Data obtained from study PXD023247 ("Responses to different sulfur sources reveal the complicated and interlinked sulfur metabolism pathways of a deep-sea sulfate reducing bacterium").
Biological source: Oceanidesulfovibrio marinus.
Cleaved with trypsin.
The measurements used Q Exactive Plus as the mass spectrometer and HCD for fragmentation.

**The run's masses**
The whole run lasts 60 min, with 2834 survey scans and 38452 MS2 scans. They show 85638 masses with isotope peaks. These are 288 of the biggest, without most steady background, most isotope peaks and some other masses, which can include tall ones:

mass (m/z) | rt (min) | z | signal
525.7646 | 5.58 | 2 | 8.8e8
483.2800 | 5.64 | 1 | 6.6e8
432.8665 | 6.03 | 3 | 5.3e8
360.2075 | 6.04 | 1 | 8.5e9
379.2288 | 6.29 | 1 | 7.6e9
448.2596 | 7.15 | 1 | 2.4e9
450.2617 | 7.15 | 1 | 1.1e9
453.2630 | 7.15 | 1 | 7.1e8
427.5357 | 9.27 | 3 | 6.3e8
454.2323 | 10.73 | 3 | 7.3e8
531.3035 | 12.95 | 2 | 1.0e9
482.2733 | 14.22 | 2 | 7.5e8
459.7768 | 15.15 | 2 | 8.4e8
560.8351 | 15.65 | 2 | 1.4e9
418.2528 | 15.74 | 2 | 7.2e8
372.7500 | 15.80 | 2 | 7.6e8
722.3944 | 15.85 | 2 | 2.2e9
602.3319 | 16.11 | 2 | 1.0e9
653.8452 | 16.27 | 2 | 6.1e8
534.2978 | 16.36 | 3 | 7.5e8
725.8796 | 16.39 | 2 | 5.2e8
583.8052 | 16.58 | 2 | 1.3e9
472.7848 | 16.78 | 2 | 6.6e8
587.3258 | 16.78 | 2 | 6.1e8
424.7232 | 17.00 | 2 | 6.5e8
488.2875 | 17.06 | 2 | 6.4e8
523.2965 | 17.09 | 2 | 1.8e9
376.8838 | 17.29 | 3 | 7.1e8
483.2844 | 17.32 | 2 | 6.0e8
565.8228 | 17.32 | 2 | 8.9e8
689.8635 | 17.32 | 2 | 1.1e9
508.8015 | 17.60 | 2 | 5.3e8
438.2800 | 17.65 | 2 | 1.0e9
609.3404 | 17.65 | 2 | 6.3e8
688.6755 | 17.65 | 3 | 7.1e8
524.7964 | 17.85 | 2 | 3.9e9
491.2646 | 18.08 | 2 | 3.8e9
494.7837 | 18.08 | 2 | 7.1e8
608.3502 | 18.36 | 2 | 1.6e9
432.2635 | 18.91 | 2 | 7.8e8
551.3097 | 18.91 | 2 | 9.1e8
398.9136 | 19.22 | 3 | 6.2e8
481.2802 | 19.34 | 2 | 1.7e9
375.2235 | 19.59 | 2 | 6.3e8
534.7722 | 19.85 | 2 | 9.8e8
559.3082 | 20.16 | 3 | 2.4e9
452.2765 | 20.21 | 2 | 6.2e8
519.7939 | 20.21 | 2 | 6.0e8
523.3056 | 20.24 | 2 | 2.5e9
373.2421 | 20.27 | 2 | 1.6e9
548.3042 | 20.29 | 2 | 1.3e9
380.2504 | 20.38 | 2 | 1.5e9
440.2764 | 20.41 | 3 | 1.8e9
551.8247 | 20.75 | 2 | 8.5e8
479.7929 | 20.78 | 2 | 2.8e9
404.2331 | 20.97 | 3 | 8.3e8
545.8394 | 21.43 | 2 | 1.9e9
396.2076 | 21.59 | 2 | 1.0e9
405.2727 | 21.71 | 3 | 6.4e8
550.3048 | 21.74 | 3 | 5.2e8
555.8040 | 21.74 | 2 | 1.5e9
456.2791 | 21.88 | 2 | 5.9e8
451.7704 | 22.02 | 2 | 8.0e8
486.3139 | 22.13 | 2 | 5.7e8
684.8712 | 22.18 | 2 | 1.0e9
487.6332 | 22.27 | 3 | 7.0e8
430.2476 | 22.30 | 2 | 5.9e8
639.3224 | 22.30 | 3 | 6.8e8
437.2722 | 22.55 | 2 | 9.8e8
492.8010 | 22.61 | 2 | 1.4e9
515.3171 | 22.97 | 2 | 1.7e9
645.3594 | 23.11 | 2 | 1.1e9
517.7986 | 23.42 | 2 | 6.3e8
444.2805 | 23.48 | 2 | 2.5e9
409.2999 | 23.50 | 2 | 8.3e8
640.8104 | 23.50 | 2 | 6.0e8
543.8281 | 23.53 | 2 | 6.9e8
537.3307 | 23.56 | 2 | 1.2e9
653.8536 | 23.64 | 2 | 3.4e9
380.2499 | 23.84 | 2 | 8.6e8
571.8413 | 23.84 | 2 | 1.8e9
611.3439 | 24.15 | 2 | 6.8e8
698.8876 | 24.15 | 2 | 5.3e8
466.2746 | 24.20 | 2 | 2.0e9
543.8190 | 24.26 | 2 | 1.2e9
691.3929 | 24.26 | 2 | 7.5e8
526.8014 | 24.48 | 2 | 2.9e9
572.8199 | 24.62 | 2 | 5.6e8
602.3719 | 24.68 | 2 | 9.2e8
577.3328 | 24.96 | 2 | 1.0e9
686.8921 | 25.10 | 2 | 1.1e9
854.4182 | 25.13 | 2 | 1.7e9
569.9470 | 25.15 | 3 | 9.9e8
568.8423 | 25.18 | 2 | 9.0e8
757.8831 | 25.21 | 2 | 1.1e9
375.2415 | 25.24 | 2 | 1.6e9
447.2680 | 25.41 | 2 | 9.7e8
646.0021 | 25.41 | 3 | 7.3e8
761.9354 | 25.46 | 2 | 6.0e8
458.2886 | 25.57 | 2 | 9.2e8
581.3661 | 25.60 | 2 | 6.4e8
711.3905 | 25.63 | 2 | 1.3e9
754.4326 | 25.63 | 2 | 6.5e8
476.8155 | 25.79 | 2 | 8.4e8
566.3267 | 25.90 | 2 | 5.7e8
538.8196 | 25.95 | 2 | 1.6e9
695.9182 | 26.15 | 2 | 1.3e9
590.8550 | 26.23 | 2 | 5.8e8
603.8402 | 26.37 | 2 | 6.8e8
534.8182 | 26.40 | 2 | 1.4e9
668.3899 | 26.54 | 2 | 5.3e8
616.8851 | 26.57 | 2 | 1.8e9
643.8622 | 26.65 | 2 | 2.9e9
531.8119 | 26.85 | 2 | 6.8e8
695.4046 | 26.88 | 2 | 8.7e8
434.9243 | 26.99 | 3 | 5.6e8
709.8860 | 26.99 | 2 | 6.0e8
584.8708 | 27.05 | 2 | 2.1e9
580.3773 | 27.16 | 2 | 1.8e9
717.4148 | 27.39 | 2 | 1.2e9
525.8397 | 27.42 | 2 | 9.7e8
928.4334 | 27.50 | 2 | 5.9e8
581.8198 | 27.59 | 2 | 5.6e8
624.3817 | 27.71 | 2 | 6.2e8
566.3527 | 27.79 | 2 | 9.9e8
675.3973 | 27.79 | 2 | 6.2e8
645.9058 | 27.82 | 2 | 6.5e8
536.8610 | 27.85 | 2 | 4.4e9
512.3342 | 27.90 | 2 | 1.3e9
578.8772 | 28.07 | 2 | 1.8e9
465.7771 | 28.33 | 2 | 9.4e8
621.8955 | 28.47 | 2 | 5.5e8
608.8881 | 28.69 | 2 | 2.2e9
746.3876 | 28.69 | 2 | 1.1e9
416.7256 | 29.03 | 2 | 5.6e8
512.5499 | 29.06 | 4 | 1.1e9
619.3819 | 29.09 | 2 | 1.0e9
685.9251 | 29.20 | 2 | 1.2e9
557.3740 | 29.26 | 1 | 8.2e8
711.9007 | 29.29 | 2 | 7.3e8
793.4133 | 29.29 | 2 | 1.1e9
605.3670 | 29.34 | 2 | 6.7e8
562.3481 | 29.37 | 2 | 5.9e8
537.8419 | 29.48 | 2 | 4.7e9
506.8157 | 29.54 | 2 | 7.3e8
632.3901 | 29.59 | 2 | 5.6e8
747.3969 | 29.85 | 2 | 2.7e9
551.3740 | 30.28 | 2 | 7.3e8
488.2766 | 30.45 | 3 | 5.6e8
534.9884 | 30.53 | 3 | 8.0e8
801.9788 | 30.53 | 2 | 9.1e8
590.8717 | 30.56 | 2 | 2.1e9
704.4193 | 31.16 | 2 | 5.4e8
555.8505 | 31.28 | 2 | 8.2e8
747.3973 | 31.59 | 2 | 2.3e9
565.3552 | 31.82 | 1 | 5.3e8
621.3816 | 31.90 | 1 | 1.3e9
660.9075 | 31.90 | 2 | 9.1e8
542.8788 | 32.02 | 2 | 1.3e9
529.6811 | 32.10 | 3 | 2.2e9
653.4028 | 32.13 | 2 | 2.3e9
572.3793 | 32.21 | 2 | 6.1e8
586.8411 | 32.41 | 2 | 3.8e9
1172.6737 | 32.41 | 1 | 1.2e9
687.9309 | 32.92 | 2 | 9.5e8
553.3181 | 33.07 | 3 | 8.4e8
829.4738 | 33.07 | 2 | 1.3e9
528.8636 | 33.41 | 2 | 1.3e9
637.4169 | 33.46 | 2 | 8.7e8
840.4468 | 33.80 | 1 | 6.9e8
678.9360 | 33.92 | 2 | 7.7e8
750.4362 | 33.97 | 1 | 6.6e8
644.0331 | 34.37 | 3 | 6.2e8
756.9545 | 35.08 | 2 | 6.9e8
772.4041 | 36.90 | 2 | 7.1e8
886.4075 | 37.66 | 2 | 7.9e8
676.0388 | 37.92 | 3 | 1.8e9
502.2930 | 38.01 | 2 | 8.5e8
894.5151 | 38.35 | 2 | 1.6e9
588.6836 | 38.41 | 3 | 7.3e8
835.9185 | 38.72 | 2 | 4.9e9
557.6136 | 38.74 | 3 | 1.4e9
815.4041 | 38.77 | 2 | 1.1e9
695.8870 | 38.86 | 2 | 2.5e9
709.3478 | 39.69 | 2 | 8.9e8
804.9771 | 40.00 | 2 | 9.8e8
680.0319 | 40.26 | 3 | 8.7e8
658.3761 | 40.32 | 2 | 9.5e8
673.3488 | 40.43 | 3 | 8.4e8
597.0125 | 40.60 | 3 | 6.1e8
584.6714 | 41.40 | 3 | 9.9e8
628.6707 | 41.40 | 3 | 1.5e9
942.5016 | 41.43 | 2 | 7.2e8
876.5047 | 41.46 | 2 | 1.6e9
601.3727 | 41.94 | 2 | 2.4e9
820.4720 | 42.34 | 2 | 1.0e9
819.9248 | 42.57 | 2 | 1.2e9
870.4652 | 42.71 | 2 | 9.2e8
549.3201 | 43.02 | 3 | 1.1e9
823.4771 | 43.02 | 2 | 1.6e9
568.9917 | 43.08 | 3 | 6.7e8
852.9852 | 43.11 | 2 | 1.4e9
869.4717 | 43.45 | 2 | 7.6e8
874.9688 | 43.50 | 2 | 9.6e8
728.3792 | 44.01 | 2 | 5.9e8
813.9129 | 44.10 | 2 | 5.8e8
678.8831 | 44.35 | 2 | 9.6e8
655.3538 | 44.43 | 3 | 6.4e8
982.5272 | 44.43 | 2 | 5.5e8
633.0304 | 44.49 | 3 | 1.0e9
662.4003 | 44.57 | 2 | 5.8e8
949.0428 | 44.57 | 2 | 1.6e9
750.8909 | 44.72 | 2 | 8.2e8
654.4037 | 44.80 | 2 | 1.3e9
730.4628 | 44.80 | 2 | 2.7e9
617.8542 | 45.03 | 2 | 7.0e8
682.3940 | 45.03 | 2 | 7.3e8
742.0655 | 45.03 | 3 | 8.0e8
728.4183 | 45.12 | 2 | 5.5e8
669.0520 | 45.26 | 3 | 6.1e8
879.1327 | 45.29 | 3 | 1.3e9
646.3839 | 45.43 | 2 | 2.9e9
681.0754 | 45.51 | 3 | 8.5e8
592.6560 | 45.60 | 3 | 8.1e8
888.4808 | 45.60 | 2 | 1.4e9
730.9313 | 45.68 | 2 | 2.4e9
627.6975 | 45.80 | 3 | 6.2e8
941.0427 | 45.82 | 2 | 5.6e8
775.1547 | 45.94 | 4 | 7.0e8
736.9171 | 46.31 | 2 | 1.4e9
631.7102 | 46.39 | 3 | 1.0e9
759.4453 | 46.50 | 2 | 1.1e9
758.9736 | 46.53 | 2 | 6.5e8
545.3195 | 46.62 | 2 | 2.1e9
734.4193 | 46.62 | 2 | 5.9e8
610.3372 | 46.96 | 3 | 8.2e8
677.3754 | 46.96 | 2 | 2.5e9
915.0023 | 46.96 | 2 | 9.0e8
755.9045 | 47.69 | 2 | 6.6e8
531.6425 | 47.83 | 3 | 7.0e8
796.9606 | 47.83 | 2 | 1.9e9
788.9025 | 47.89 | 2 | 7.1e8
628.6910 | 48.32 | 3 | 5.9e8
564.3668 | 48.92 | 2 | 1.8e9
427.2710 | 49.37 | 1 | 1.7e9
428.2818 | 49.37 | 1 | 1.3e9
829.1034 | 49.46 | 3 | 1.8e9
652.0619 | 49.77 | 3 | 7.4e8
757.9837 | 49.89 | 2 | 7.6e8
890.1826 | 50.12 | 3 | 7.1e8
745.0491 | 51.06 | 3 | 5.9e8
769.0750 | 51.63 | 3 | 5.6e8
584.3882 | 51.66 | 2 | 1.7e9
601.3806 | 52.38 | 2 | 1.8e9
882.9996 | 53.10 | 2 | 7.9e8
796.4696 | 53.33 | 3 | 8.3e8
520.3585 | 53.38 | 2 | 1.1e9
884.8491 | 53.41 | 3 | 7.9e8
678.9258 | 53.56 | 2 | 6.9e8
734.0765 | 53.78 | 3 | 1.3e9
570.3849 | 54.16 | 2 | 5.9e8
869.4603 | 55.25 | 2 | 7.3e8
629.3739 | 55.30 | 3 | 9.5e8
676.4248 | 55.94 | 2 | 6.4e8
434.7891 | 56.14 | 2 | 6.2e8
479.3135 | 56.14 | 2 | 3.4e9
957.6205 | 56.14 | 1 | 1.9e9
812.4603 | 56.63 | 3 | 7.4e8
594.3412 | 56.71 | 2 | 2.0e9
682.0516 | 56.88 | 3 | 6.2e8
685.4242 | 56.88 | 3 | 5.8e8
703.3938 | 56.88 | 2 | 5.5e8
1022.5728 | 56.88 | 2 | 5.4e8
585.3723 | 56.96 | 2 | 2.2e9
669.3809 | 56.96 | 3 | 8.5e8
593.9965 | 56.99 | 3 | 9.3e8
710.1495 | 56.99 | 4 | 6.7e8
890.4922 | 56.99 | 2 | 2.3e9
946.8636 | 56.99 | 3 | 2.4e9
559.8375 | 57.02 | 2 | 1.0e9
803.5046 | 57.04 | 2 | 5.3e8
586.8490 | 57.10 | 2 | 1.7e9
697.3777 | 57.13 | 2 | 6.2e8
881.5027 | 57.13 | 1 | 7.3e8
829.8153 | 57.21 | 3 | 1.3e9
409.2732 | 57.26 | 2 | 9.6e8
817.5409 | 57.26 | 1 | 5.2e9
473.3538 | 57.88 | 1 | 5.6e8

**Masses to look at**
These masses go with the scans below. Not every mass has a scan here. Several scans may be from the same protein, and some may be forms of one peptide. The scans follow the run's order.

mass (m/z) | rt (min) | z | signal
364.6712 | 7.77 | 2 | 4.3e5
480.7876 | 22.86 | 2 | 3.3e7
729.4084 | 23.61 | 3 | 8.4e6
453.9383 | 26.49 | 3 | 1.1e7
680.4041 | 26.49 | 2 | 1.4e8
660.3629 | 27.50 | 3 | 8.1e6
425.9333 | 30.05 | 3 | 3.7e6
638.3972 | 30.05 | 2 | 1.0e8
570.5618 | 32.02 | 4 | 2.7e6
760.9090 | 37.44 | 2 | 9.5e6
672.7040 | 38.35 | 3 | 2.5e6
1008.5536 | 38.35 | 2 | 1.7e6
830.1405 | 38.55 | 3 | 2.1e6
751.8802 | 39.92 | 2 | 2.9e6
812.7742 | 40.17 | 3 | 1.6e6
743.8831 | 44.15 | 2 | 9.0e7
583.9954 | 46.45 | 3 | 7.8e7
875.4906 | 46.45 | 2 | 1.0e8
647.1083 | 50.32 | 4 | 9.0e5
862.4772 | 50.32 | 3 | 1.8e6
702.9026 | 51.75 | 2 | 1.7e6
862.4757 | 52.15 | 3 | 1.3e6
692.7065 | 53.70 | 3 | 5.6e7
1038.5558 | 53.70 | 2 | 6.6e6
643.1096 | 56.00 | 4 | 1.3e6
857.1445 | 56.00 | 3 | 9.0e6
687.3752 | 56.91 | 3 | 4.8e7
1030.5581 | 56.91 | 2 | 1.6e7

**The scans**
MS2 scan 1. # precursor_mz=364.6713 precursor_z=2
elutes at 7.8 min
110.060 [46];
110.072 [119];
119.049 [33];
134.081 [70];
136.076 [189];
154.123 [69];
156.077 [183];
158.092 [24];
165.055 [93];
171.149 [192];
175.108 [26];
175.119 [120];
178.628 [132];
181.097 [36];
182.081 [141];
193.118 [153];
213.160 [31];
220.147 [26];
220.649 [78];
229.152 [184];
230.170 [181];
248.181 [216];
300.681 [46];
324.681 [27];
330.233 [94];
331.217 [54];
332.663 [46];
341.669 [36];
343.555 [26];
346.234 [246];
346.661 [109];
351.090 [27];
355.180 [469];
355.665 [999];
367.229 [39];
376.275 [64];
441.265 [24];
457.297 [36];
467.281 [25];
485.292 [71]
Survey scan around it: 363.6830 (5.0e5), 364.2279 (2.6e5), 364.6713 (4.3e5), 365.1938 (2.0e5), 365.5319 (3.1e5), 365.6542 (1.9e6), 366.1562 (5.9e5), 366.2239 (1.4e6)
ID: unknown

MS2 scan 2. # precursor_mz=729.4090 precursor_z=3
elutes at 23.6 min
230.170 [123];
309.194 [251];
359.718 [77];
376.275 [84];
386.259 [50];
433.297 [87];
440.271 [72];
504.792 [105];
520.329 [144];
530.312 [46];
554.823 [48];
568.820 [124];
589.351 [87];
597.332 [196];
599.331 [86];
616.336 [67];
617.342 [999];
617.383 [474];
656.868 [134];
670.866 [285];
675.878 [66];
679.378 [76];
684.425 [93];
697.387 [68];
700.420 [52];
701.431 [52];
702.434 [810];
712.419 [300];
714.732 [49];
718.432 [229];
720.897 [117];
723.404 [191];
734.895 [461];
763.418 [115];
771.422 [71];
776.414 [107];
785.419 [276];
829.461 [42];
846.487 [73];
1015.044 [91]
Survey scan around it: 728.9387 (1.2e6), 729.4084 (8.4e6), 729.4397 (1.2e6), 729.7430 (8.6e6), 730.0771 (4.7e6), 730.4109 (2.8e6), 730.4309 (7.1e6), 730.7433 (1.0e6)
ID: [TMT6plex]-K[TMT6plex]YEEQGFQTPSGK[TMT6plex]
Certainty: very high, 99%
Source protein: Dehydrogenase (E8L03_11100, A0ABX6NL14)
Ion assignments: y1+ = 376.28, y2+ = 433.30, y3+ = 520.33, y4+ = 617.38, y4++ = 309.19, y5+ = 718.43, y5++ = 359.72, y6+ = 846.49, b3++ = 440.27, b4++ = 504.79, b5++ = 568.82, b6++ = 597.33, b7++ = 670.87, b8++ = 734.90, b9++ = 785.42, y5-H2O+ = 700.42, y6-NH3+ = 829.46, b9-H2O++ = 776.41, precursor-H2O+++ = 723.40, tag ion = 230.17

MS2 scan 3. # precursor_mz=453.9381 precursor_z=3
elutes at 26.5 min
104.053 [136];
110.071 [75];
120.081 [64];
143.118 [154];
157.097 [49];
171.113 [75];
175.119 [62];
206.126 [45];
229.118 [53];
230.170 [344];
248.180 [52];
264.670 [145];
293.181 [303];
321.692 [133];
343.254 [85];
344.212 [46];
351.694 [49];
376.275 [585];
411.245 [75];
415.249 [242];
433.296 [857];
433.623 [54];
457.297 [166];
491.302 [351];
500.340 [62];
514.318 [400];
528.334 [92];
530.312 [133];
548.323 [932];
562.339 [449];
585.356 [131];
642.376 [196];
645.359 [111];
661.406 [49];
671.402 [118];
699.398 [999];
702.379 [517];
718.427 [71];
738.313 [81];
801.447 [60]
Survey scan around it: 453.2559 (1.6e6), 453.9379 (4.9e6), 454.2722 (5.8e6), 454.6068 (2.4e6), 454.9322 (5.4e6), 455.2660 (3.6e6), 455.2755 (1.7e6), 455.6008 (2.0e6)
ID: [TMT6plex]-LNAGGGLDGK[TMT6plex]
Certainty: very high, 99%
Source protein: ABC transporter substrate-binding protein (E8L03_09810, A0ABX6NF42)
Ion assignments: y1+ = 376.28, y2+ = 433.30, y3+ = 548.32, y4+ = 661.41, y5+ = 718.43, b1+ = 343.25, b2+ = 457.30, b3+ = 528.33, b4+ = 585.36, b5+ = 642.38, b6+ = 699.40, y3-H2O+ = 530.31, a3+ = 500.34, a6+ = 671.40, GL-CO internal = 143.12, GL internal = 171.11, LD internal = 229.12, tag ion = 230.17

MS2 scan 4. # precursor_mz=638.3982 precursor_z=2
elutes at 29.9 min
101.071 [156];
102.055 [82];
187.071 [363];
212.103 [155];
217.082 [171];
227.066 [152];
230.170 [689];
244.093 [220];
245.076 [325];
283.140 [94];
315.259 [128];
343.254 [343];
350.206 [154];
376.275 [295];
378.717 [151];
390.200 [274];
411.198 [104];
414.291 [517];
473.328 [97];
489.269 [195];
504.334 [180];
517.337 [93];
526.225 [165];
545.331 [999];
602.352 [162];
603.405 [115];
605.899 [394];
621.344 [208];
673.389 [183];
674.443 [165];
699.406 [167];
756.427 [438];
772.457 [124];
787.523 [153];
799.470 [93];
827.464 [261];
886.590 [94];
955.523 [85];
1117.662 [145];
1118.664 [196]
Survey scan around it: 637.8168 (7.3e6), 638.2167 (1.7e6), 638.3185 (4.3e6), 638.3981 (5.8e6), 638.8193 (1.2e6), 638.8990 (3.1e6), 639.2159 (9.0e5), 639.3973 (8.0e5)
ID: [TMT6plex]-C[Carbamidomethyl]VLAVQK[TMT6plex]
Certainty: very high, 99%
Source protein: ABC transporter substrate-binding protein (E8L03_09810, A0ABX6NF42)
Ion assignments: y1+ = 376.28, y2+ = 504.33, y3+ = 603.41, y4+ = 674.44, y5+ = 787.52, y6+ = 886.59, b1+ = 390.20, b2+ = 489.27, b3+ = 602.35, b4+ = 673.39, b5+ = 772.46, Imm-Q = 101.07, tag ion = 230.17
Likely co-fragmented peptide: [TMT6plex]-IAMPGGAQDEG, 2+, precursor 637.82. Ions: b2+ = 414.29, b3+ = 545.33, b5+ = 699.41, b6+ = 756.43, b7+ = 827.46, b8+ = 955.52

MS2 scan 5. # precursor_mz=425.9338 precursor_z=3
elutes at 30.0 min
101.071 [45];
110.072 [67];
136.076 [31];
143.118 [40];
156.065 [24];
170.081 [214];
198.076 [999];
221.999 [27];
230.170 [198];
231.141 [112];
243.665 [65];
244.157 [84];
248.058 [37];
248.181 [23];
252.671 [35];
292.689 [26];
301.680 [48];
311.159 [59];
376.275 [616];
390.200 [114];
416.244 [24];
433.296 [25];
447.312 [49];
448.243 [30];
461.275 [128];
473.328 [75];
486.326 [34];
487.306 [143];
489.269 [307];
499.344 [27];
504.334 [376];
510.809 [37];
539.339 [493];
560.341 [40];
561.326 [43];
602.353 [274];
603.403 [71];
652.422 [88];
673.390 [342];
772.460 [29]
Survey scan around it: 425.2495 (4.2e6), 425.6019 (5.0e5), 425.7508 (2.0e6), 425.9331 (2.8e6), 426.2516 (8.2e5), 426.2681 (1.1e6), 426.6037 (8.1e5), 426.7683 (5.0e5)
Same neutral mass as scan 4, in a different charge state and at about the same time. Recurring here: that scan's b1+, b2+, b3+, b4+, b5+, y1+, y2+ and y3+.
ID: [TMT6plex]-C[Carbamidomethyl]VLAVQK[TMT6plex]
Certainty: very high, 99%
Source protein: ABC transporter substrate-binding protein (E8L03_09810, A0ABX6NF42)
Ion assignments: y1+ = 376.28, y2+ = 504.33, y2++ = 252.67, y3+ = 603.40, b1+ = 390.20, b2+ = 489.27, b3+ = 602.35, b4+ = 673.39, b5+ = 772.46, y2-H2O+ = 486.33, y2-NH3+ = 487.31, y2-NH3++ = 244.16, a2+ = 461.28, Imm-Q = 101.07, tag ion = 230.17

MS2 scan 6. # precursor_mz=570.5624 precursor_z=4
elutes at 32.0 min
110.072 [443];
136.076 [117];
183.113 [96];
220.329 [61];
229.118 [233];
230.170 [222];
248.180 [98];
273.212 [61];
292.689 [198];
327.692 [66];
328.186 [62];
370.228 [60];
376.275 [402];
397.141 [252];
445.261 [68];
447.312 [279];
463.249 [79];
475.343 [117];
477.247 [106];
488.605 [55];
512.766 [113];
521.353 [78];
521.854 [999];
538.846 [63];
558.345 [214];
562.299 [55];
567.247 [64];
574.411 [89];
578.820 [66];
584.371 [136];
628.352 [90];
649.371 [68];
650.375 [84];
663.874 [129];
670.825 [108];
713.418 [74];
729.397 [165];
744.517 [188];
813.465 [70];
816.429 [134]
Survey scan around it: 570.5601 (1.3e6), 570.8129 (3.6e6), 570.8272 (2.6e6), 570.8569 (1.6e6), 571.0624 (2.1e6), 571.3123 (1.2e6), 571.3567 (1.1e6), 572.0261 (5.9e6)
ID: [TMT6plex]-VTPSDSHAVGC[Carbamidomethyl]ILEHAK[TMT6plex]
Certainty: very high, 99%
Source protein: ABC transporter substrate-binding protein (E8L03_09810, A0ABX6NF42)
Ion assignments: y1+ = 376.28, y2+ = 447.31, y3+ = 584.37, y3++ = 292.69, y4+ = 713.42, y8++ = 578.82, y9++ = 628.35, y10++ = 663.87, y11+++ = 488.61, b5+ = 729.40, b6+ = 816.43, b7++ = 477.25, b8++ = 512.77, b9++ = 562.30, b11++ = 670.83, Imm-H = 110.07, tag ion = 230.17

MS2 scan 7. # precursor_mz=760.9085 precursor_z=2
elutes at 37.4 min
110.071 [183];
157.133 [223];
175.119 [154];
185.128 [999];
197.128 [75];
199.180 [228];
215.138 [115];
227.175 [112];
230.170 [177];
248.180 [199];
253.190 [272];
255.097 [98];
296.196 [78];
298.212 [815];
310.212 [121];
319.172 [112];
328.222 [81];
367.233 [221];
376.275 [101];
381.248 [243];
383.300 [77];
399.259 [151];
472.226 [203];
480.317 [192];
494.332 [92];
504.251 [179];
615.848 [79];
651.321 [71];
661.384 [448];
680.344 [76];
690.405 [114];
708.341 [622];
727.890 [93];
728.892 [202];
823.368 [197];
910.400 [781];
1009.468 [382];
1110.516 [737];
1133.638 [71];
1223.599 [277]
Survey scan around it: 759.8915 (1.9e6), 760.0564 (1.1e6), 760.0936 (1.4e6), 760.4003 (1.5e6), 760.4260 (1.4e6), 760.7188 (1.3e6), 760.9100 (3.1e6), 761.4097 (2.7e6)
ID: IAIITVSDGFGQSGR
Certainty: very high, 99%
Source protein: ABC transporter substrate-binding protein (E8L03_09810, A0ABX6NF42)
Ion assignments: y1+ = 175.12, y3+ = 319.17, y5+ = 504.25, y6+ = 651.32, y7+ = 708.34, y8+ = 823.37, y9+ = 910.40, y10+ = 1009.47, y11+ = 1110.52, y12+ = 1223.60, b2+ = 185.13, b3+ = 298.21, b5-H2O+ = 494.33, a2+ = 157.13, IT-H2O internal = 197.13, II-CO internal = 199.18, IT internal = 215.14, II internal = 227.18, IIT-H2O internal = 310.21, IIT internal = 328.22, AIIT internal = 399.26

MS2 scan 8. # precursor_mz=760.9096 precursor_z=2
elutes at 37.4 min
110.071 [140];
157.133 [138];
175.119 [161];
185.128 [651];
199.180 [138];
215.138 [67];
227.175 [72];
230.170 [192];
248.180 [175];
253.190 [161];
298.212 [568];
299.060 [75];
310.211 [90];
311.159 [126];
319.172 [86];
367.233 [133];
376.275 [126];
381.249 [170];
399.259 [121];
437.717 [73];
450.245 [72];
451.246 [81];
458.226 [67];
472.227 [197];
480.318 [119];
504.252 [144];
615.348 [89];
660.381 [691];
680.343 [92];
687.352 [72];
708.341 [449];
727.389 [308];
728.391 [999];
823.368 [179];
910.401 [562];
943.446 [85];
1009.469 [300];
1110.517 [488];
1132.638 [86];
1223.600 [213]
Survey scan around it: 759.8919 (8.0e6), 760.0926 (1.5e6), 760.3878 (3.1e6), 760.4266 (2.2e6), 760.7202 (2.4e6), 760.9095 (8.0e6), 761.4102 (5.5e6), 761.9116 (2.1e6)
The same precursor as scan 7 and at about the same time. Recurring here: scan 7's y3+, y5+, y7+, y8+, y9+, y10+, y11+ and y12+.
ID: IAIITVSDGFGQSGR
Certainty: very high, 99%
Source protein: ABC transporter substrate-binding protein (E8L03_09810, A0ABX6NF42)
Ion assignments: y1+ = 175.12, y3+ = 319.17, y5+ = 504.25, y7+ = 708.34, y8+ = 823.37, y9+ = 910.40, y10+ = 1009.47, y11+ = 1110.52, y12+ = 1223.60, b2+ = 185.13, b3+ = 298.21, a2+ = 157.13, II-CO internal = 199.18, IT internal = 215.14, II internal = 227.18, AIIT internal = 399.26

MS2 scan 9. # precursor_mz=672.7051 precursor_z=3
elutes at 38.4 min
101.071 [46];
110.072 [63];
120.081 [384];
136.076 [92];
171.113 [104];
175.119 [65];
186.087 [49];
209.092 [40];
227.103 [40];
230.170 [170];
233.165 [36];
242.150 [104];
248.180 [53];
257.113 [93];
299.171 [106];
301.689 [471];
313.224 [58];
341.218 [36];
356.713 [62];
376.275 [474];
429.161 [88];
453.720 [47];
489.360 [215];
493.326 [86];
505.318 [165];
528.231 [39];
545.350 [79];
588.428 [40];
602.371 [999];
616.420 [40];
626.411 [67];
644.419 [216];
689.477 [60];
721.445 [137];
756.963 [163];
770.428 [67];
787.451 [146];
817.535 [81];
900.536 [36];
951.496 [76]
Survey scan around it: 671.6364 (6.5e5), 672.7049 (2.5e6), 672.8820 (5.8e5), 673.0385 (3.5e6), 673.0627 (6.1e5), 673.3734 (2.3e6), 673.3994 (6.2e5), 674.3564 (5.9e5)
ID: IGAVASASGPASFLGQPEK[TMT6plex]
Certainty: high, 90%
Source protein: ABC transporter substrate-binding protein (E8L03_09810, A0ABX6NF42)
Ion assignments: y1+ = 376.28, y2+ = 505.32, y3+ = 602.37, y3++ = 301.69, y5+ = 787.45, y6+ = 900.54, b2+ = 171.11, b3+ = 242.15, b4+ = 341.22, y4-H2O++ = 356.71, y5-NH3+ = 770.43, b12-H2O+ = 951.50, a4+ = 313.22, GQ internal = 186.09, PE-H2O internal = 209.09, PE internal = 227.10, LGQ internal = 299.17, Imm-Q = 101.07, Imm-F = 120.08, tag ion = 230.17

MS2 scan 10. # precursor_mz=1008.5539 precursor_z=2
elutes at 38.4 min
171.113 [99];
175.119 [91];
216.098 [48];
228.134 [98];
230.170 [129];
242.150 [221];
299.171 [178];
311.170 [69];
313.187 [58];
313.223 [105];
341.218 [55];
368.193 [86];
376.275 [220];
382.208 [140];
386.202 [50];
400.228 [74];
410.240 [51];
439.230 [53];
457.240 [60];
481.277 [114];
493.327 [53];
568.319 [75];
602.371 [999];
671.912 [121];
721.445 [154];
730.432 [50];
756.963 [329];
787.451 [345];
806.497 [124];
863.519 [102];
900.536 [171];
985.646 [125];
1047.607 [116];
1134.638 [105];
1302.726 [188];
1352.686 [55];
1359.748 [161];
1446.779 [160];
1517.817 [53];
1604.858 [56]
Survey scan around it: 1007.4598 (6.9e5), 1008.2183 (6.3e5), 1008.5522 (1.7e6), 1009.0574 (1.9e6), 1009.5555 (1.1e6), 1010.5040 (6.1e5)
Same neutral mass as scan 9, in a different charge state and at about the same time. Shared peaks include scan 9's b2+, b3+, b4+, y1+, y3+, y5+ and y6+.
ID: IGAVASASGPASFLGQPEK[TMT6plex]
Certainty: very high, 99%
Source protein: ABC transporter substrate-binding protein (E8L03_09810, A0ABX6NF42)
Ion assignments: y1+ = 376.28, y3+ = 602.37, y4+ = 730.43, y5+ = 787.45, y6+ = 900.54, y7+ = 1047.61, y8+ = 1134.64, y10+ = 1302.73, y11+ = 1359.75, y12+ = 1446.78, y13+ = 1517.82, y14+ = 1604.86, b2+ = 171.11, b3+ = 242.15, b4+ = 341.22, b6-H2O+ = 481.28, a4+ = 313.22, ASG internal = 216.10, GAV internal = 228.13, LGQ internal = 299.17, tag ion = 230.17

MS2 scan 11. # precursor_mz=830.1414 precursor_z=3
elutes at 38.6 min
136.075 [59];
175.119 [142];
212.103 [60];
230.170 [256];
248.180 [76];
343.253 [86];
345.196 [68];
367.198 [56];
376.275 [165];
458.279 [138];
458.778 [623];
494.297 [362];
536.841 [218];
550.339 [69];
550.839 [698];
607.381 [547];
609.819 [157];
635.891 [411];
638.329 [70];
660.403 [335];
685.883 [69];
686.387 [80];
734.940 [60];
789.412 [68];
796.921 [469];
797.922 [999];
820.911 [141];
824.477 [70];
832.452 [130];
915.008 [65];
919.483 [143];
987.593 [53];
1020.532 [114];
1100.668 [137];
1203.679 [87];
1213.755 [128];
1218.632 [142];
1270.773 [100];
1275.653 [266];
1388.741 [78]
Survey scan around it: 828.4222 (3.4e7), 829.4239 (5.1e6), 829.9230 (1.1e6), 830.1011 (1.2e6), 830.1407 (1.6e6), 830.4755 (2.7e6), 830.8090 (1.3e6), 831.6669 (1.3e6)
ID: [TMT6plex]-DK[TMT6plex]VDAIIGPTTSGN[Deamidated]TLAVTR
Certainty: very high, 98%
Source protein: ABC transporter substrate-binding protein (E8L03_09810, A0ABX6NF42)
Ion assignments: y1+ = 175.12, y6+ = 660.40, y8+ = 832.45, y9+ = 919.48, y10+ = 1020.53, y12+ = 1218.63, y12++ = 609.82, y13+ = 1275.65, y13++ = 638.33, y14+ = 1388.74, b1+ = 345.20, b4++ = 458.78, b5+ = 987.59, b5++ = 494.30, b6+ = 1100.67, b6++ = 550.84, b7+ = 1213.76, b7++ = 607.38, b8+ = 1270.77, b8++ = 635.89, b10++ = 734.94, b14++ = 915.01, tag ion = 230.17

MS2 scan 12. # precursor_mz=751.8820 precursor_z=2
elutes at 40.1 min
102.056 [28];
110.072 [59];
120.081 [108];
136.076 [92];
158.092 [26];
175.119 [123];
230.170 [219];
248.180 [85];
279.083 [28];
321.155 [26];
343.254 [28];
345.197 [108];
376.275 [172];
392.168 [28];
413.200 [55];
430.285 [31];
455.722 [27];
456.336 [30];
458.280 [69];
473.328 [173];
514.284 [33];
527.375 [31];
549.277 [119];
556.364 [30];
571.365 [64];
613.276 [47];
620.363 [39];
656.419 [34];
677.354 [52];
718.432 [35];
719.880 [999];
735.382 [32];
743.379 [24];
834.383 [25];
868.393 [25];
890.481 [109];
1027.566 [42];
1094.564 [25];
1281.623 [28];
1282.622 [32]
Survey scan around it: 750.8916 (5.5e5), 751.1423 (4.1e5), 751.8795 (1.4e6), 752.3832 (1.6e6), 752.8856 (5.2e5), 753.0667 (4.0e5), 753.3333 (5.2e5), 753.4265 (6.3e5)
ID: [TMT6plex]-DILFGDM[Oxidation]QYR
Certainty: very high, 99%
Source protein: Dehydrogenase (E8L03_11100, A0ABX6NL14)
Ion assignments: y1+ = 175.12, y4+ = 613.28, b1+ = 345.20, b2+ = 458.28, b3+ = 571.37, b4+ = 718.43, b6+ = 890.48, y1-NH3+ = 158.09, y2-NH3+ = 321.16, y4-CH4SO+ = 549.28, y7-CH4SO+ = 868.39, y9-CH4SO+ = 1094.56, a2+ = 430.29, precursor-CH4SO++ = 719.88, Imm-F = 120.08, Imm-Y = 136.08, tag ion = 230.17
Likely co-fragmented peptide: [TMT6plex]-IIAENQEFTC[Carbamidomethyl]TVM[Oxidation]PK[TMT6plex], 3+, precursor 752.40. Ions: y1+ = 376.28, b2+ = 456.34, y2+ = 473.33, b3+ = 527.38, y3+ = 620.36, b4+ = 656.42, b7+ = 1027.57

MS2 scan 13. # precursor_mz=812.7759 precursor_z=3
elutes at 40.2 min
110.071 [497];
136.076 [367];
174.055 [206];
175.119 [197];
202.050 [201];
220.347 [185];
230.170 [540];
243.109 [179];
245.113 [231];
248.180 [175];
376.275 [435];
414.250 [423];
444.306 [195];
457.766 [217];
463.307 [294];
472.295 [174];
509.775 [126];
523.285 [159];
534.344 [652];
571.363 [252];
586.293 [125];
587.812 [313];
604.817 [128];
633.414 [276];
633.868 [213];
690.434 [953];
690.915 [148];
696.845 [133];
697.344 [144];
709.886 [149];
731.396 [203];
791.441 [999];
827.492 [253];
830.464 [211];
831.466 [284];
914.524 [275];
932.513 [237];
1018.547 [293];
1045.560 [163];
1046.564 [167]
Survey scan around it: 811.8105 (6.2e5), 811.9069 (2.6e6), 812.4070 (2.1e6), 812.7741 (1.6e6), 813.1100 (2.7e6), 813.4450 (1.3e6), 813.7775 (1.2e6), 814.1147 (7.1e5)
ID: [TMT6plex]-M[Oxidation]QLGIETPLYMSHGVASK[TMT6plex]
Certainty: very high, 99%
Source protein: ABC transporter substrate-binding protein (E8L03_09810, A0ABX6NF42)
Ion assignments: y1+ = 376.28, y2+ = 463.31, y3+ = 534.34, y4+ = 633.41, y5+ = 690.43, y6+ = 827.49, y6++ = 414.25, y7+ = 914.52, y7++ = 457.77, y8+ = 1045.56, y8++ = 523.29, y9++ = 604.82, y11++ = 709.89, b7+ = 1018.55, precursor-CH4SO+++ = 791.44, Imm-H = 110.07, Imm-Y = 136.08, tag ion = 230.17, y8+ isotope = 1046.56

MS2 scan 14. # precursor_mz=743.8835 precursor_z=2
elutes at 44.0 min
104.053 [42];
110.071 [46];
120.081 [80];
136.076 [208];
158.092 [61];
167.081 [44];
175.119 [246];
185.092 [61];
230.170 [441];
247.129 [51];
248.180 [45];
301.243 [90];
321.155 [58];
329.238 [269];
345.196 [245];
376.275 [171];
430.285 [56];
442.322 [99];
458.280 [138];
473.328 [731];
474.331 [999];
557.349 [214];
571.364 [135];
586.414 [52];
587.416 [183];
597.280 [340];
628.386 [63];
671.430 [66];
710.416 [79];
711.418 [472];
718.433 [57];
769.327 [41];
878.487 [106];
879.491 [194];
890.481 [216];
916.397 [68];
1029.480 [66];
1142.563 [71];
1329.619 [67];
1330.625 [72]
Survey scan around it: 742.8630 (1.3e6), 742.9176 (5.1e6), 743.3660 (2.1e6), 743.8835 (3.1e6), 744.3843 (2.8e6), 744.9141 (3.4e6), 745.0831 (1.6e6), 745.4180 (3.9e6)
Compared with scan 12, the neutral mass is about 16.00 Da lighter. The peaks in common include that scan's b1+, b2+, b3+, b4+, b6+ and y1+. Moved by the same mass: scan 12's y4+ to 597.28.
ID: [TMT6plex]-DILFGDMQYR
Certainty: very high, 99%
Source protein: Dehydrogenase (E8L03_11100, A0ABX6NL14)
Ion assignments: y1+ = 175.12, y4+ = 597.28, y6+ = 769.33, y7+ = 916.40, y8+ = 1029.48, y9+ = 1142.56, b1+ = 345.20, b2+ = 458.28, b3+ = 571.36, b4+ = 718.43, b6+ = 890.48, y1-NH3+ = 158.09, y2-NH3+ = 321.16, a2+ = 430.29, Imm-M = 104.05, Imm-F = 120.08, Imm-Y = 136.08, tag ion = 230.17

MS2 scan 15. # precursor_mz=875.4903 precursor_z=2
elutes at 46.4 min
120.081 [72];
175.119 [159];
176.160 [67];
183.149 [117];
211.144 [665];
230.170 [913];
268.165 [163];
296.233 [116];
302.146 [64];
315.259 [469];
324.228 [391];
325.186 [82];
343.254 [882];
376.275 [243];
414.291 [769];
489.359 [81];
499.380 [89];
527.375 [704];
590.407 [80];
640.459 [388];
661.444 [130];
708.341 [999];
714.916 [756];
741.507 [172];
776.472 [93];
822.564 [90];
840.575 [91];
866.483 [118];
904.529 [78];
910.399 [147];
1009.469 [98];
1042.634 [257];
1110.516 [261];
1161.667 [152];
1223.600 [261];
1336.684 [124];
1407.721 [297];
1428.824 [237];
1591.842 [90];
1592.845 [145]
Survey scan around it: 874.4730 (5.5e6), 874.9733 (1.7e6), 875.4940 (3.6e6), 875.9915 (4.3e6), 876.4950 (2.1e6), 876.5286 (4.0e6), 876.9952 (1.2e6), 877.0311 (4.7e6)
Compared with scan 8, this peptide measures about 229.16 Da heavier. Shared peaks include scan 8's y1+, y7+, y9+, y10+, y11+ and y12+. Moved by the same mass: scan 8's b2+ to 414.29, b3+ to 527.38.
ID: [TMT6plex]-IAIITVSDGFGQSGR
Certainty: very high, 99%
Source protein: ABC transporter substrate-binding protein (E8L03_09810, A0ABX6NF42)
Ion assignments: y1+ = 175.12, y7+ = 708.34, y9+ = 910.40, y10+ = 1009.47, y11+ = 1110.52, y12+ = 1223.60, y13+ = 1336.68, y14+ = 1407.72, b1+ = 343.25, b2+ = 414.29, b3+ = 527.38, b4+ = 640.46, b5+ = 741.51, b6+ = 840.58, b8+ = 1042.63, y3-NH3+ = 302.15, b6-H2O+ = 822.56, a1+ = 315.26, a3+ = 499.38, precursor-H2O++ = 866.48, Imm-F = 120.08, tag ion = 230.17

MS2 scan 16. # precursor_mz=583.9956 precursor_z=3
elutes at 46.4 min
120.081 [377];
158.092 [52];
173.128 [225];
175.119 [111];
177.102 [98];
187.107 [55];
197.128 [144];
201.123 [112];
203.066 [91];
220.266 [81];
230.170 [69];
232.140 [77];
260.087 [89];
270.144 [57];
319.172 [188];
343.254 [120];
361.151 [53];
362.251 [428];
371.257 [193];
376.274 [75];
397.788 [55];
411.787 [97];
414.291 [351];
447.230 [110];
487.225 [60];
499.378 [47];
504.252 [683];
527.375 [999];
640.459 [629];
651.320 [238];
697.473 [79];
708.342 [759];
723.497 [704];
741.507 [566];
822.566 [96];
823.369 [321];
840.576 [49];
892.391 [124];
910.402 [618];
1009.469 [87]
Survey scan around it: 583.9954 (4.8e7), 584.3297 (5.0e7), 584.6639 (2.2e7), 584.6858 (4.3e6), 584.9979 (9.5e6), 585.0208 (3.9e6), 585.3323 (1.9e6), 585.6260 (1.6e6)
Same neutral mass as scan 15, in a different charge state and at about the same time. Recurring here: scan 15's b3+, b4+, b5+, b6+, y1+, y7+, y9+ and y10+.
ID: [TMT6plex]-IAIITVSDGFGQSGR
Certainty: very high, 99%
Source protein: ABC transporter substrate-binding protein (E8L03_09810, A0ABX6NF42)
Ion assignments: y1+ = 175.12, y2+ = 232.14, y3+ = 319.17, y4+ = 447.23, y5+ = 504.25, y6+ = 651.32, y7+ = 708.34, y8+ = 823.37, y9+ = 910.40, y10+ = 1009.47, b1+ = 343.25, b2+ = 414.29, b3+ = 527.38, b4+ = 640.46, b5+ = 741.51, b6+ = 840.58, y1-NH3+ = 158.09, y5-NH3+ = 487.23, y9-H2O+ = 892.39, b5-H2O+ = 723.50, b6-H2O+ = 822.57, a3+ = 499.38, TV-CO internal = 173.13, VS internal = 187.11, TV internal = 201.12, SD internal = 203.07, SDG internal = 260.09, Imm-F = 120.08, tag ion = 230.17

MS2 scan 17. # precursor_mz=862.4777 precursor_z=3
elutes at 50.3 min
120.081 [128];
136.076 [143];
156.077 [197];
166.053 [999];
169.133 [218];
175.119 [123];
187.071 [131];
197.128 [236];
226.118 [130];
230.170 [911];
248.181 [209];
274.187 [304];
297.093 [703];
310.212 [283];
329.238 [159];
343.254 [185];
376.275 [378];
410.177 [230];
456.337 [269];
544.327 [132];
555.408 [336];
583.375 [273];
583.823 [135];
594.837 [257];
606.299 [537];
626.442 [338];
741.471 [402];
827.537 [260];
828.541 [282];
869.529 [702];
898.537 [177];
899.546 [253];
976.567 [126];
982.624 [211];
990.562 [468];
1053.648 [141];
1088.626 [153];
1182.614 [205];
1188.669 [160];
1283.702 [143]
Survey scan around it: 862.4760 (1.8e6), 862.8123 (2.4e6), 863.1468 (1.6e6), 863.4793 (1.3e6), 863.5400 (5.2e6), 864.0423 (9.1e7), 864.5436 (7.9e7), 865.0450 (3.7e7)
ID: [TMT6plex]-LIVADQIADDNPQK[TMT6plex]PVLMM[Oxidation]
Certainty: very high, 99%
Source protein: ABC transporter substrate-binding protein (E8L03_09810, A0ABX6NF42)
Ion assignments: y1+ = 166.05, y2+ = 297.09, y3+ = 410.18, y5+ = 606.30, y8+ = 1188.67, y8++ = 594.84, b1+ = 343.25, b2+ = 456.34, b3+ = 555.41, b4+ = 626.44, b5+ = 741.47, b6+ = 869.53, b8+ = 1053.65, b10+ = 1283.70, b14++ = 990.56, b16++ = 1088.63, PV-CO internal = 169.13, AD internal = 187.07, PV internal = 197.13, PQ internal = 226.12, PVL internal = 310.21, PQK[TMT6plex] internal = 583.38, tag ion = 230.17

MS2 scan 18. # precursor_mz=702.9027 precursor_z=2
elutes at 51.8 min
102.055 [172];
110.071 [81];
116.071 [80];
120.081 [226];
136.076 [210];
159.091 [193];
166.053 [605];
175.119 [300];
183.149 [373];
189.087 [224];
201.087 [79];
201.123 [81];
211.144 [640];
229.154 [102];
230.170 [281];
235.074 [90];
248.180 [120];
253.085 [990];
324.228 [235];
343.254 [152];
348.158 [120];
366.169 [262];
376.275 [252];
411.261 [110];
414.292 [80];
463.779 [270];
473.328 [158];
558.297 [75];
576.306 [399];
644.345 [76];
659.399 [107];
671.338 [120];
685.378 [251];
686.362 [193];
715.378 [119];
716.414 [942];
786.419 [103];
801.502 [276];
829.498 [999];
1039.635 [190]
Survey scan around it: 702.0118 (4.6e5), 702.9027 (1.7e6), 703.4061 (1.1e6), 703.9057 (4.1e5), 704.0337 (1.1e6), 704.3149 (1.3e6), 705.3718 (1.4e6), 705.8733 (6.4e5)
ID: [TMT6plex]-IASSAGIPLLSM[Oxidation]
Certainty: very high, 99%
Source protein: ABC transporter substrate-binding protein (E8L03_09810, A0ABX6NF42)
Ion assignments: y1+ = 166.05, y2+ = 253.09, y3+ = 366.17, y5+ = 576.31, b1+ = 343.25, b2+ = 414.29, b6+ = 716.41, b7+ = 829.50, b9+ = 1039.64, y1-CH4SO+ = 102.06, y2-CH4SO+ = 189.09, y2-H2O+ = 235.07, y3-H2O+ = 348.16, y5-H2O+ = 558.30, a3+ = 473.33, a7+ = 801.50, IP-CO internal = 183.15, LS internal = 201.12, IP internal = 211.14, IPL internal = 324.23, PLLS internal = 411.26, tag ion = 230.17

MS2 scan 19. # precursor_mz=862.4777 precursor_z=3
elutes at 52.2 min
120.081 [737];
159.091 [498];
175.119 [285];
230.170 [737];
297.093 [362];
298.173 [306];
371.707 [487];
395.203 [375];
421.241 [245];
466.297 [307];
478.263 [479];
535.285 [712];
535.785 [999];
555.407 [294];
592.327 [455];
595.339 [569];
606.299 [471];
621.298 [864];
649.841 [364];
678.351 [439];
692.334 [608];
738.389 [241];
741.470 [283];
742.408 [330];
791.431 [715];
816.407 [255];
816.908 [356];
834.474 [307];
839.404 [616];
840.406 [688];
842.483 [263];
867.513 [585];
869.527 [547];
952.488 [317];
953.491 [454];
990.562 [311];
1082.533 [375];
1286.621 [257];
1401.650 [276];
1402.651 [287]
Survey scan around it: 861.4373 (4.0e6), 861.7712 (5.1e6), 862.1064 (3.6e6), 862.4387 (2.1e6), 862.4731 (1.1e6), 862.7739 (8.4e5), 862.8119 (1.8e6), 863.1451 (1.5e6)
Same precursor as scan 17, but 2 min later. The peaks in common include that scan's b3+, b5+, b6+, b14++, y2+ and y5+.
ID: [TMT6plex]-LIVADQIADDNPQK[TMT6plex]PVLMM[Oxidation]
Certainty: low, 55%
Other candidates: [TMT6plex]-LIVADQIADDNPQK[TMT6plex]PVLM[Oxidation]M (very low, 10%)
Too few site-determining ions to place the modification firmly.
Source protein: ABC transporter substrate-binding protein (E8L03_09810, A0ABX6NF42), if the peptide is right
Ion assignments for the leading candidate: y2+ = 297.09, y5+ = 606.30, b3+ = 555.41, b5+ = 741.47, b6+ = 869.53, b14++ = 990.56, tag ion = 230.17

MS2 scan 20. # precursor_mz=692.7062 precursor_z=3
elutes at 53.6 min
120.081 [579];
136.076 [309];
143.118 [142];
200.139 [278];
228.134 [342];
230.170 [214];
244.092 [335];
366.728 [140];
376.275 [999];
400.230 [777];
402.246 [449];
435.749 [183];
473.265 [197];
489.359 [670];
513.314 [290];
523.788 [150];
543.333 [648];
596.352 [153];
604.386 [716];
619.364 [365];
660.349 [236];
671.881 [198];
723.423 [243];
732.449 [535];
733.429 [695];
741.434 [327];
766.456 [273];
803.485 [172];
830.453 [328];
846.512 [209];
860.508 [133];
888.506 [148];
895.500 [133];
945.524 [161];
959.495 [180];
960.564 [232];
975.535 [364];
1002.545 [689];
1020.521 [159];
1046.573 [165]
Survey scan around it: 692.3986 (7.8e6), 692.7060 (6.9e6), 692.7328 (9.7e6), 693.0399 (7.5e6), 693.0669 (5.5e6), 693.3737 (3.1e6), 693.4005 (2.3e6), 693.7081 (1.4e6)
ID: [TMT6plex]-FIELAGDAAEGLM[Oxidation]LPAGR
Certainty: very high, 99%
Source protein: ABC transporter substrate-binding protein (E8L03_09810, A0ABX6NF42)
Ion assignments: y4+ = 400.23, y5+ = 513.31, y6+ = 660.35, y8+ = 830.45, y9+ = 959.50, b3+ = 619.36, b4+ = 732.45, b5+ = 803.49, b6+ = 860.51, b7+ = 975.54, b8+ = 1046.57, y6-CH4SO+ = 596.35, y8-CH4SO+ = 766.46, y9-CH4SO+ = 895.50, AGD internal = 244.09, Imm-F = 120.08, tag ion = 230.17
Likely co-fragmented peptide: [TMT6plex]-ALEPTFGGINLEDIK[TMT6plex], 3+, precursor 692.40. Ions: y1+ = 376.28, y2+ = 489.36, b3+ = 543.33, y3+ = 604.39, y4+ = 733.43, b5+ = 741.43, y5+ = 846.51, b6+ = 888.51, b7+ = 945.52, b8+ = 1002.55

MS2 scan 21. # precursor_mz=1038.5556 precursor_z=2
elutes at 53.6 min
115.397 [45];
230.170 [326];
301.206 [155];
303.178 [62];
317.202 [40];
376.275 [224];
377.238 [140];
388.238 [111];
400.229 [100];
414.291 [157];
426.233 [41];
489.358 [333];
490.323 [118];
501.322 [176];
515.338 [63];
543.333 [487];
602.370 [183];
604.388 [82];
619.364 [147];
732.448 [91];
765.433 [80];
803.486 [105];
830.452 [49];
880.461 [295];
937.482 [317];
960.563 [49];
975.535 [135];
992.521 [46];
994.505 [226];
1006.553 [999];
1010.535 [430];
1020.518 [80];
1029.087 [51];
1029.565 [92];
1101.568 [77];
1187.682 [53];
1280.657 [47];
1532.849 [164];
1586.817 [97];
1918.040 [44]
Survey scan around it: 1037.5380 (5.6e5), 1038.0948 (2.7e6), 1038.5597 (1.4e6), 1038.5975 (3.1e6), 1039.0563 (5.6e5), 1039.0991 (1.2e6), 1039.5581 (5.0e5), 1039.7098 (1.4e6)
The same neutral mass as scan 20, at another charge and at about the same time. Shared peaks include scan 20's b3+, b4+, b5+, b7+, y4+ and y8+.
ID: [TMT6plex]-FIELAGDAAEGLM[Oxidation]LPAGR
Certainty: very high, 99%
Source protein: ABC transporter substrate-binding protein (E8L03_09810, A0ABX6NF42)
Ion assignments: y3+ = 303.18, y4+ = 400.23, y8+ = 830.45, y11+ = 1101.57, b1+ = 377.24, b2+ = 490.32, b3+ = 619.36, b4+ = 732.45, b5+ = 803.49, b7+ = 975.54, y14-CH4SO+ = 1280.66, precursor-CH4SO++ = 1006.55, tag ion = 230.17
Likely co-fragmented peptide: [TMT6plex]-ALEPTFGGINLEDIK[TMT6plex], 2+, precursor 1038.09. Ions: y1+ = 376.28, b2+ = 414.29, y2+ = 489.36, b3+ = 543.33, y3+ = 604.39, y9+ = 1187.68, y12+ = 1532.85, b13+ = 1586.82

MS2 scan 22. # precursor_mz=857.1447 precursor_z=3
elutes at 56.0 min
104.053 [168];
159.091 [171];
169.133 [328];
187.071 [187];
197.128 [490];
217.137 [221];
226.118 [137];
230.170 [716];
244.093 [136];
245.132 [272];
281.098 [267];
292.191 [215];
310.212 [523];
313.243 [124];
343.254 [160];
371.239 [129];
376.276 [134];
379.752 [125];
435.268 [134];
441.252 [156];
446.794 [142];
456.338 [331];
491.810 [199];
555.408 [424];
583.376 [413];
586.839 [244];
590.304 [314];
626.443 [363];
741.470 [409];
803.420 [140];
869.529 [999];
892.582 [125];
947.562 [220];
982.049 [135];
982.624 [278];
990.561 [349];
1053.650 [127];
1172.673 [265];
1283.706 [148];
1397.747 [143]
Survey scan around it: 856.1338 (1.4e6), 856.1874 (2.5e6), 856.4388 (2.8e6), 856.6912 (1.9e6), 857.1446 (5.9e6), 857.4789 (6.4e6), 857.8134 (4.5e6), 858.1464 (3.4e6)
Against scan 17, the neutral mass is about 16.00 Da lighter. The peaks in common include that scan's b2+, b3+, b4+, b5+, b6+, b8+, b10+ and b14++. Moved by the same mass, divided by the ion's charge: that scan's y2+ to 281.10, y5+ to 590.30, y8+ to 1172.67, y8++ to 586.84.
ID: [TMT6plex]-LIVADQIADDNPQK[TMT6plex]PVLMM
Certainty: very high, 99%
Source protein: ABC transporter substrate-binding protein (E8L03_09810, A0ABX6NF42)
Ion assignments: y2+ = 281.10, y5+ = 590.30, y6+ = 947.56, y8+ = 1172.67, y8++ = 586.84, b1+ = 343.25, b2+ = 456.34, b3+ = 555.41, b4+ = 626.44, b5+ = 741.47, b6+ = 869.53, b8+ = 1053.65, b10+ = 1283.71, b11+ = 1397.75, b14++ = 990.56, b14-NH3++ = 982.05, PV-CO internal = 169.13, AD internal = 187.07, PV internal = 197.13, LM-CO internal = 217.14, PQ internal = 226.12, DQ internal = 244.09, LM internal = 245.13, PVL internal = 310.21, PVLM internal = 441.25, PQK[TMT6plex] internal = 583.38, PQK[TMT6plex]PVL internal = 892.58, Imm-M = 104.05, tag ion = 230.17

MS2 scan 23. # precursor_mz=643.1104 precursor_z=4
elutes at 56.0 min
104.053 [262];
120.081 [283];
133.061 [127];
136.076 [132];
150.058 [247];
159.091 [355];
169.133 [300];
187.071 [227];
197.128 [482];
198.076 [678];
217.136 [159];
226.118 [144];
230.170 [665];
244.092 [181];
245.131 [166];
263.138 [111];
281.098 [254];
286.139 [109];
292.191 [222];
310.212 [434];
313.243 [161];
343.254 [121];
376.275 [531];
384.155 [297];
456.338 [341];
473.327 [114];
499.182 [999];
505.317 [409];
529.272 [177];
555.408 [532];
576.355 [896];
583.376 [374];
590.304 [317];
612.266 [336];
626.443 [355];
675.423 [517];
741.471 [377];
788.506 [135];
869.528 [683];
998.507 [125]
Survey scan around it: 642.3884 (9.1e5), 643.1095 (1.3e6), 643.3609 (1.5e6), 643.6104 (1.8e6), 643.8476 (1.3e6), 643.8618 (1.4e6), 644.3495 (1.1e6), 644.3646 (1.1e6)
Same neutral mass as scan 22, in a different charge state and at about the same time. Recurring here: that scan's b1+, b2+, b3+, b4+, b5+, b6+, y2+ and y5+.
ID: [TMT6plex]-LIVADQIADDNPQK[TMT6plex]PVLMM
Certainty: very high, 99%
Source protein: ABC transporter substrate-binding protein (E8L03_09810, A0ABX6NF42)
Ion assignments: y1+ = 150.06, y2+ = 281.10, y5+ = 590.30, y17++++ = 529.27, b1+ = 343.25, b2+ = 456.34, b3+ = 555.41, b4+ = 626.44, b5+ = 741.47, b6+ = 869.53, VAD internal = 286.14, PVL internal = 310.21, PQK[TMT6plex] internal = 583.38, Imm-M = 104.05, tag ion = 230.17

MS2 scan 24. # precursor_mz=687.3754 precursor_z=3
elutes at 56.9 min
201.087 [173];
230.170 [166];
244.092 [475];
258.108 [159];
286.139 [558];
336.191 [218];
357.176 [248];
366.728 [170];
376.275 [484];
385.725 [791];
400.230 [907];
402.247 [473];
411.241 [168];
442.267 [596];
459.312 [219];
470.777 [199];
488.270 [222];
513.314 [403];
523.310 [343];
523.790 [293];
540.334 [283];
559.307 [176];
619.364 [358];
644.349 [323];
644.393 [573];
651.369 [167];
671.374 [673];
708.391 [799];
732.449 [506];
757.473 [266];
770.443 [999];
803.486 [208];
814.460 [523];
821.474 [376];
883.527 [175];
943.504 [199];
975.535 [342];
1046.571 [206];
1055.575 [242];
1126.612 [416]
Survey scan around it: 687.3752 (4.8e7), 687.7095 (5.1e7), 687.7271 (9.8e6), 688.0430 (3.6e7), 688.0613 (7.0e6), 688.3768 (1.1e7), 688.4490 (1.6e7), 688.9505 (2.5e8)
Relative to scan 21, the neutral mass is about 15.99 Da lighter. Recurring here: that scan's b3+, b4+, b5+, b7+ and y4+. Shifted by that mass: scan 21's y8+ to 814.46.
ID: [TMT6plex]-FIELAGDAAEGLMLPAGR
Certainty: very high, 99%
Source protein: ABC transporter substrate-binding protein (E8L03_09810, A0ABX6NF42)
Ion assignments: y4+ = 400.23, y5+ = 513.31, y6+ = 644.35, y8+ = 814.46, y9+ = 943.50, b3+ = 619.36, b4+ = 732.45, b5+ = 803.49, b7+ = 975.54, b8+ = 1046.57, AGD internal = 244.09, DAA internal = 258.11, LAGD internal = 357.18, tag ion = 230.17

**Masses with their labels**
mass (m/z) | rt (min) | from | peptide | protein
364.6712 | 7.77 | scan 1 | unknown | -
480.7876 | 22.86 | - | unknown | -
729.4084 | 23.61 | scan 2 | [TMT6plex]-K[TMT6plex]YEEQGFQTPSGK[TMT6plex] | Dehydrogenase (A0ABX6NL14)
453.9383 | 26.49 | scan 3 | [TMT6plex]-LNAGGGLDGK[TMT6plex] | ABC transporter substrate-binding protein (A0ABX6NF42)
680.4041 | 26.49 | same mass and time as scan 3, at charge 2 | [TMT6plex]-LNAGGGLDGK[TMT6plex] | ABC transporter substrate-binding protein (A0ABX6NF42)
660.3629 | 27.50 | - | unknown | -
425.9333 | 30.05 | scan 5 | [TMT6plex]-C[Carbamidomethyl]VLAVQK[TMT6plex] | ABC transporter substrate-binding protein (A0ABX6NF42)
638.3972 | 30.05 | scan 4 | [TMT6plex]-C[Carbamidomethyl]VLAVQK[TMT6plex] | ABC transporter substrate-binding protein (A0ABX6NF42)
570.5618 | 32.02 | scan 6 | [TMT6plex]-VTPSDSHAVGC[Carbamidomethyl]ILEHAK[TMT6plex] | ABC transporter substrate-binding protein (A0ABX6NF42)
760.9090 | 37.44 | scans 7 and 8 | IAIITVSDGFGQSGR | ABC transporter substrate-binding protein (A0ABX6NF42)
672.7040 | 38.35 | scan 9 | IGAVASASGPASFLGQPEK[TMT6plex] | ABC transporter substrate-binding protein (A0ABX6NF42)
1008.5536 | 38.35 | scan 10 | IGAVASASGPASFLGQPEK[TMT6plex] | ABC transporter substrate-binding protein (A0ABX6NF42)
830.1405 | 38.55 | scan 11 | [TMT6plex]-DK[TMT6plex]VDAIIGPTTSGN[Deamidated]TLAVTR | ABC transporter substrate-binding protein (A0ABX6NF42)
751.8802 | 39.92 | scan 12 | [TMT6plex]-DILFGDM[Oxidation]QYR | Dehydrogenase (A0ABX6NL14)
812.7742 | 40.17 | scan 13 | [TMT6plex]-M[Oxidation]QLGIETPLYMSHGVASK[TMT6plex] | ABC transporter substrate-binding protein (A0ABX6NF42)
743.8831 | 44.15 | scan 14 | [TMT6plex]-DILFGDMQYR | Dehydrogenase (A0ABX6NL14)
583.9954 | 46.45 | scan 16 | [TMT6plex]-IAIITVSDGFGQSGR | ABC transporter substrate-binding protein (A0ABX6NF42)
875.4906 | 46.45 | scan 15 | [TMT6plex]-IAIITVSDGFGQSGR | ABC transporter substrate-binding protein (A0ABX6NF42)
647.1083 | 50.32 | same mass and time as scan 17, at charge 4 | [TMT6plex]-LIVADQIADDNPQK[TMT6plex]PVLMM[Oxidation] | ABC transporter substrate-binding protein (A0ABX6NF42)
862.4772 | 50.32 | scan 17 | [TMT6plex]-LIVADQIADDNPQK[TMT6plex]PVLMM[Oxidation] | ABC transporter substrate-binding protein (A0ABX6NF42)
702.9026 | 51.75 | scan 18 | [TMT6plex]-IASSAGIPLLSM[Oxidation] | ABC transporter substrate-binding protein (A0ABX6NF42)
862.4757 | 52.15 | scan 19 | [TMT6plex]-LIVADQIADDNPQK[TMT6plex]PVLMM[Oxidation] (uncertain) | ABC transporter substrate-binding protein (A0ABX6NF42), if the peptide is right
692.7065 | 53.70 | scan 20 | [TMT6plex]-FIELAGDAAEGLM[Oxidation]LPAGR | ABC transporter substrate-binding protein (A0ABX6NF42)
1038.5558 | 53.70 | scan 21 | [TMT6plex]-FIELAGDAAEGLM[Oxidation]LPAGR | ABC transporter substrate-binding protein (A0ABX6NF42)
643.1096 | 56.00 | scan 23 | [TMT6plex]-LIVADQIADDNPQK[TMT6plex]PVLMM | ABC transporter substrate-binding protein (A0ABX6NF42)
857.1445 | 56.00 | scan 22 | [TMT6plex]-LIVADQIADDNPQK[TMT6plex]PVLMM | ABC transporter substrate-binding protein (A0ABX6NF42)
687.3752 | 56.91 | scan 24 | [TMT6plex]-FIELAGDAAEGLMLPAGR | ABC transporter substrate-binding protein (A0ABX6NF42)
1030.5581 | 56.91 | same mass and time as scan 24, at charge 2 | [TMT6plex]-FIELAGDAAEGLMLPAGR | ABC transporter substrate-binding protein (A0ABX6NF42)

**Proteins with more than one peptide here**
- Scans 2, 12 and 14: 2 peptides of Dehydrogenase (E8L03_11100, A0ABX6NL14). These scans cover residues 515-537 of its 709 residues.
- Scans 3, 4, 5, 6, 7, 8, 9, 10, 11, 13, 15, 16, 17, 18, 20, 21, 22, 23 and 24: 10 peptides of ABC transporter substrate-binding protein (E8L03_09810, A0ABX6NF42). These scans cover residues 33-51, 61-70, 86-92, 97-128, 145-161, 168-182, 241-258 and 260-296 of its 385 residues. Scan 19 may belong here too.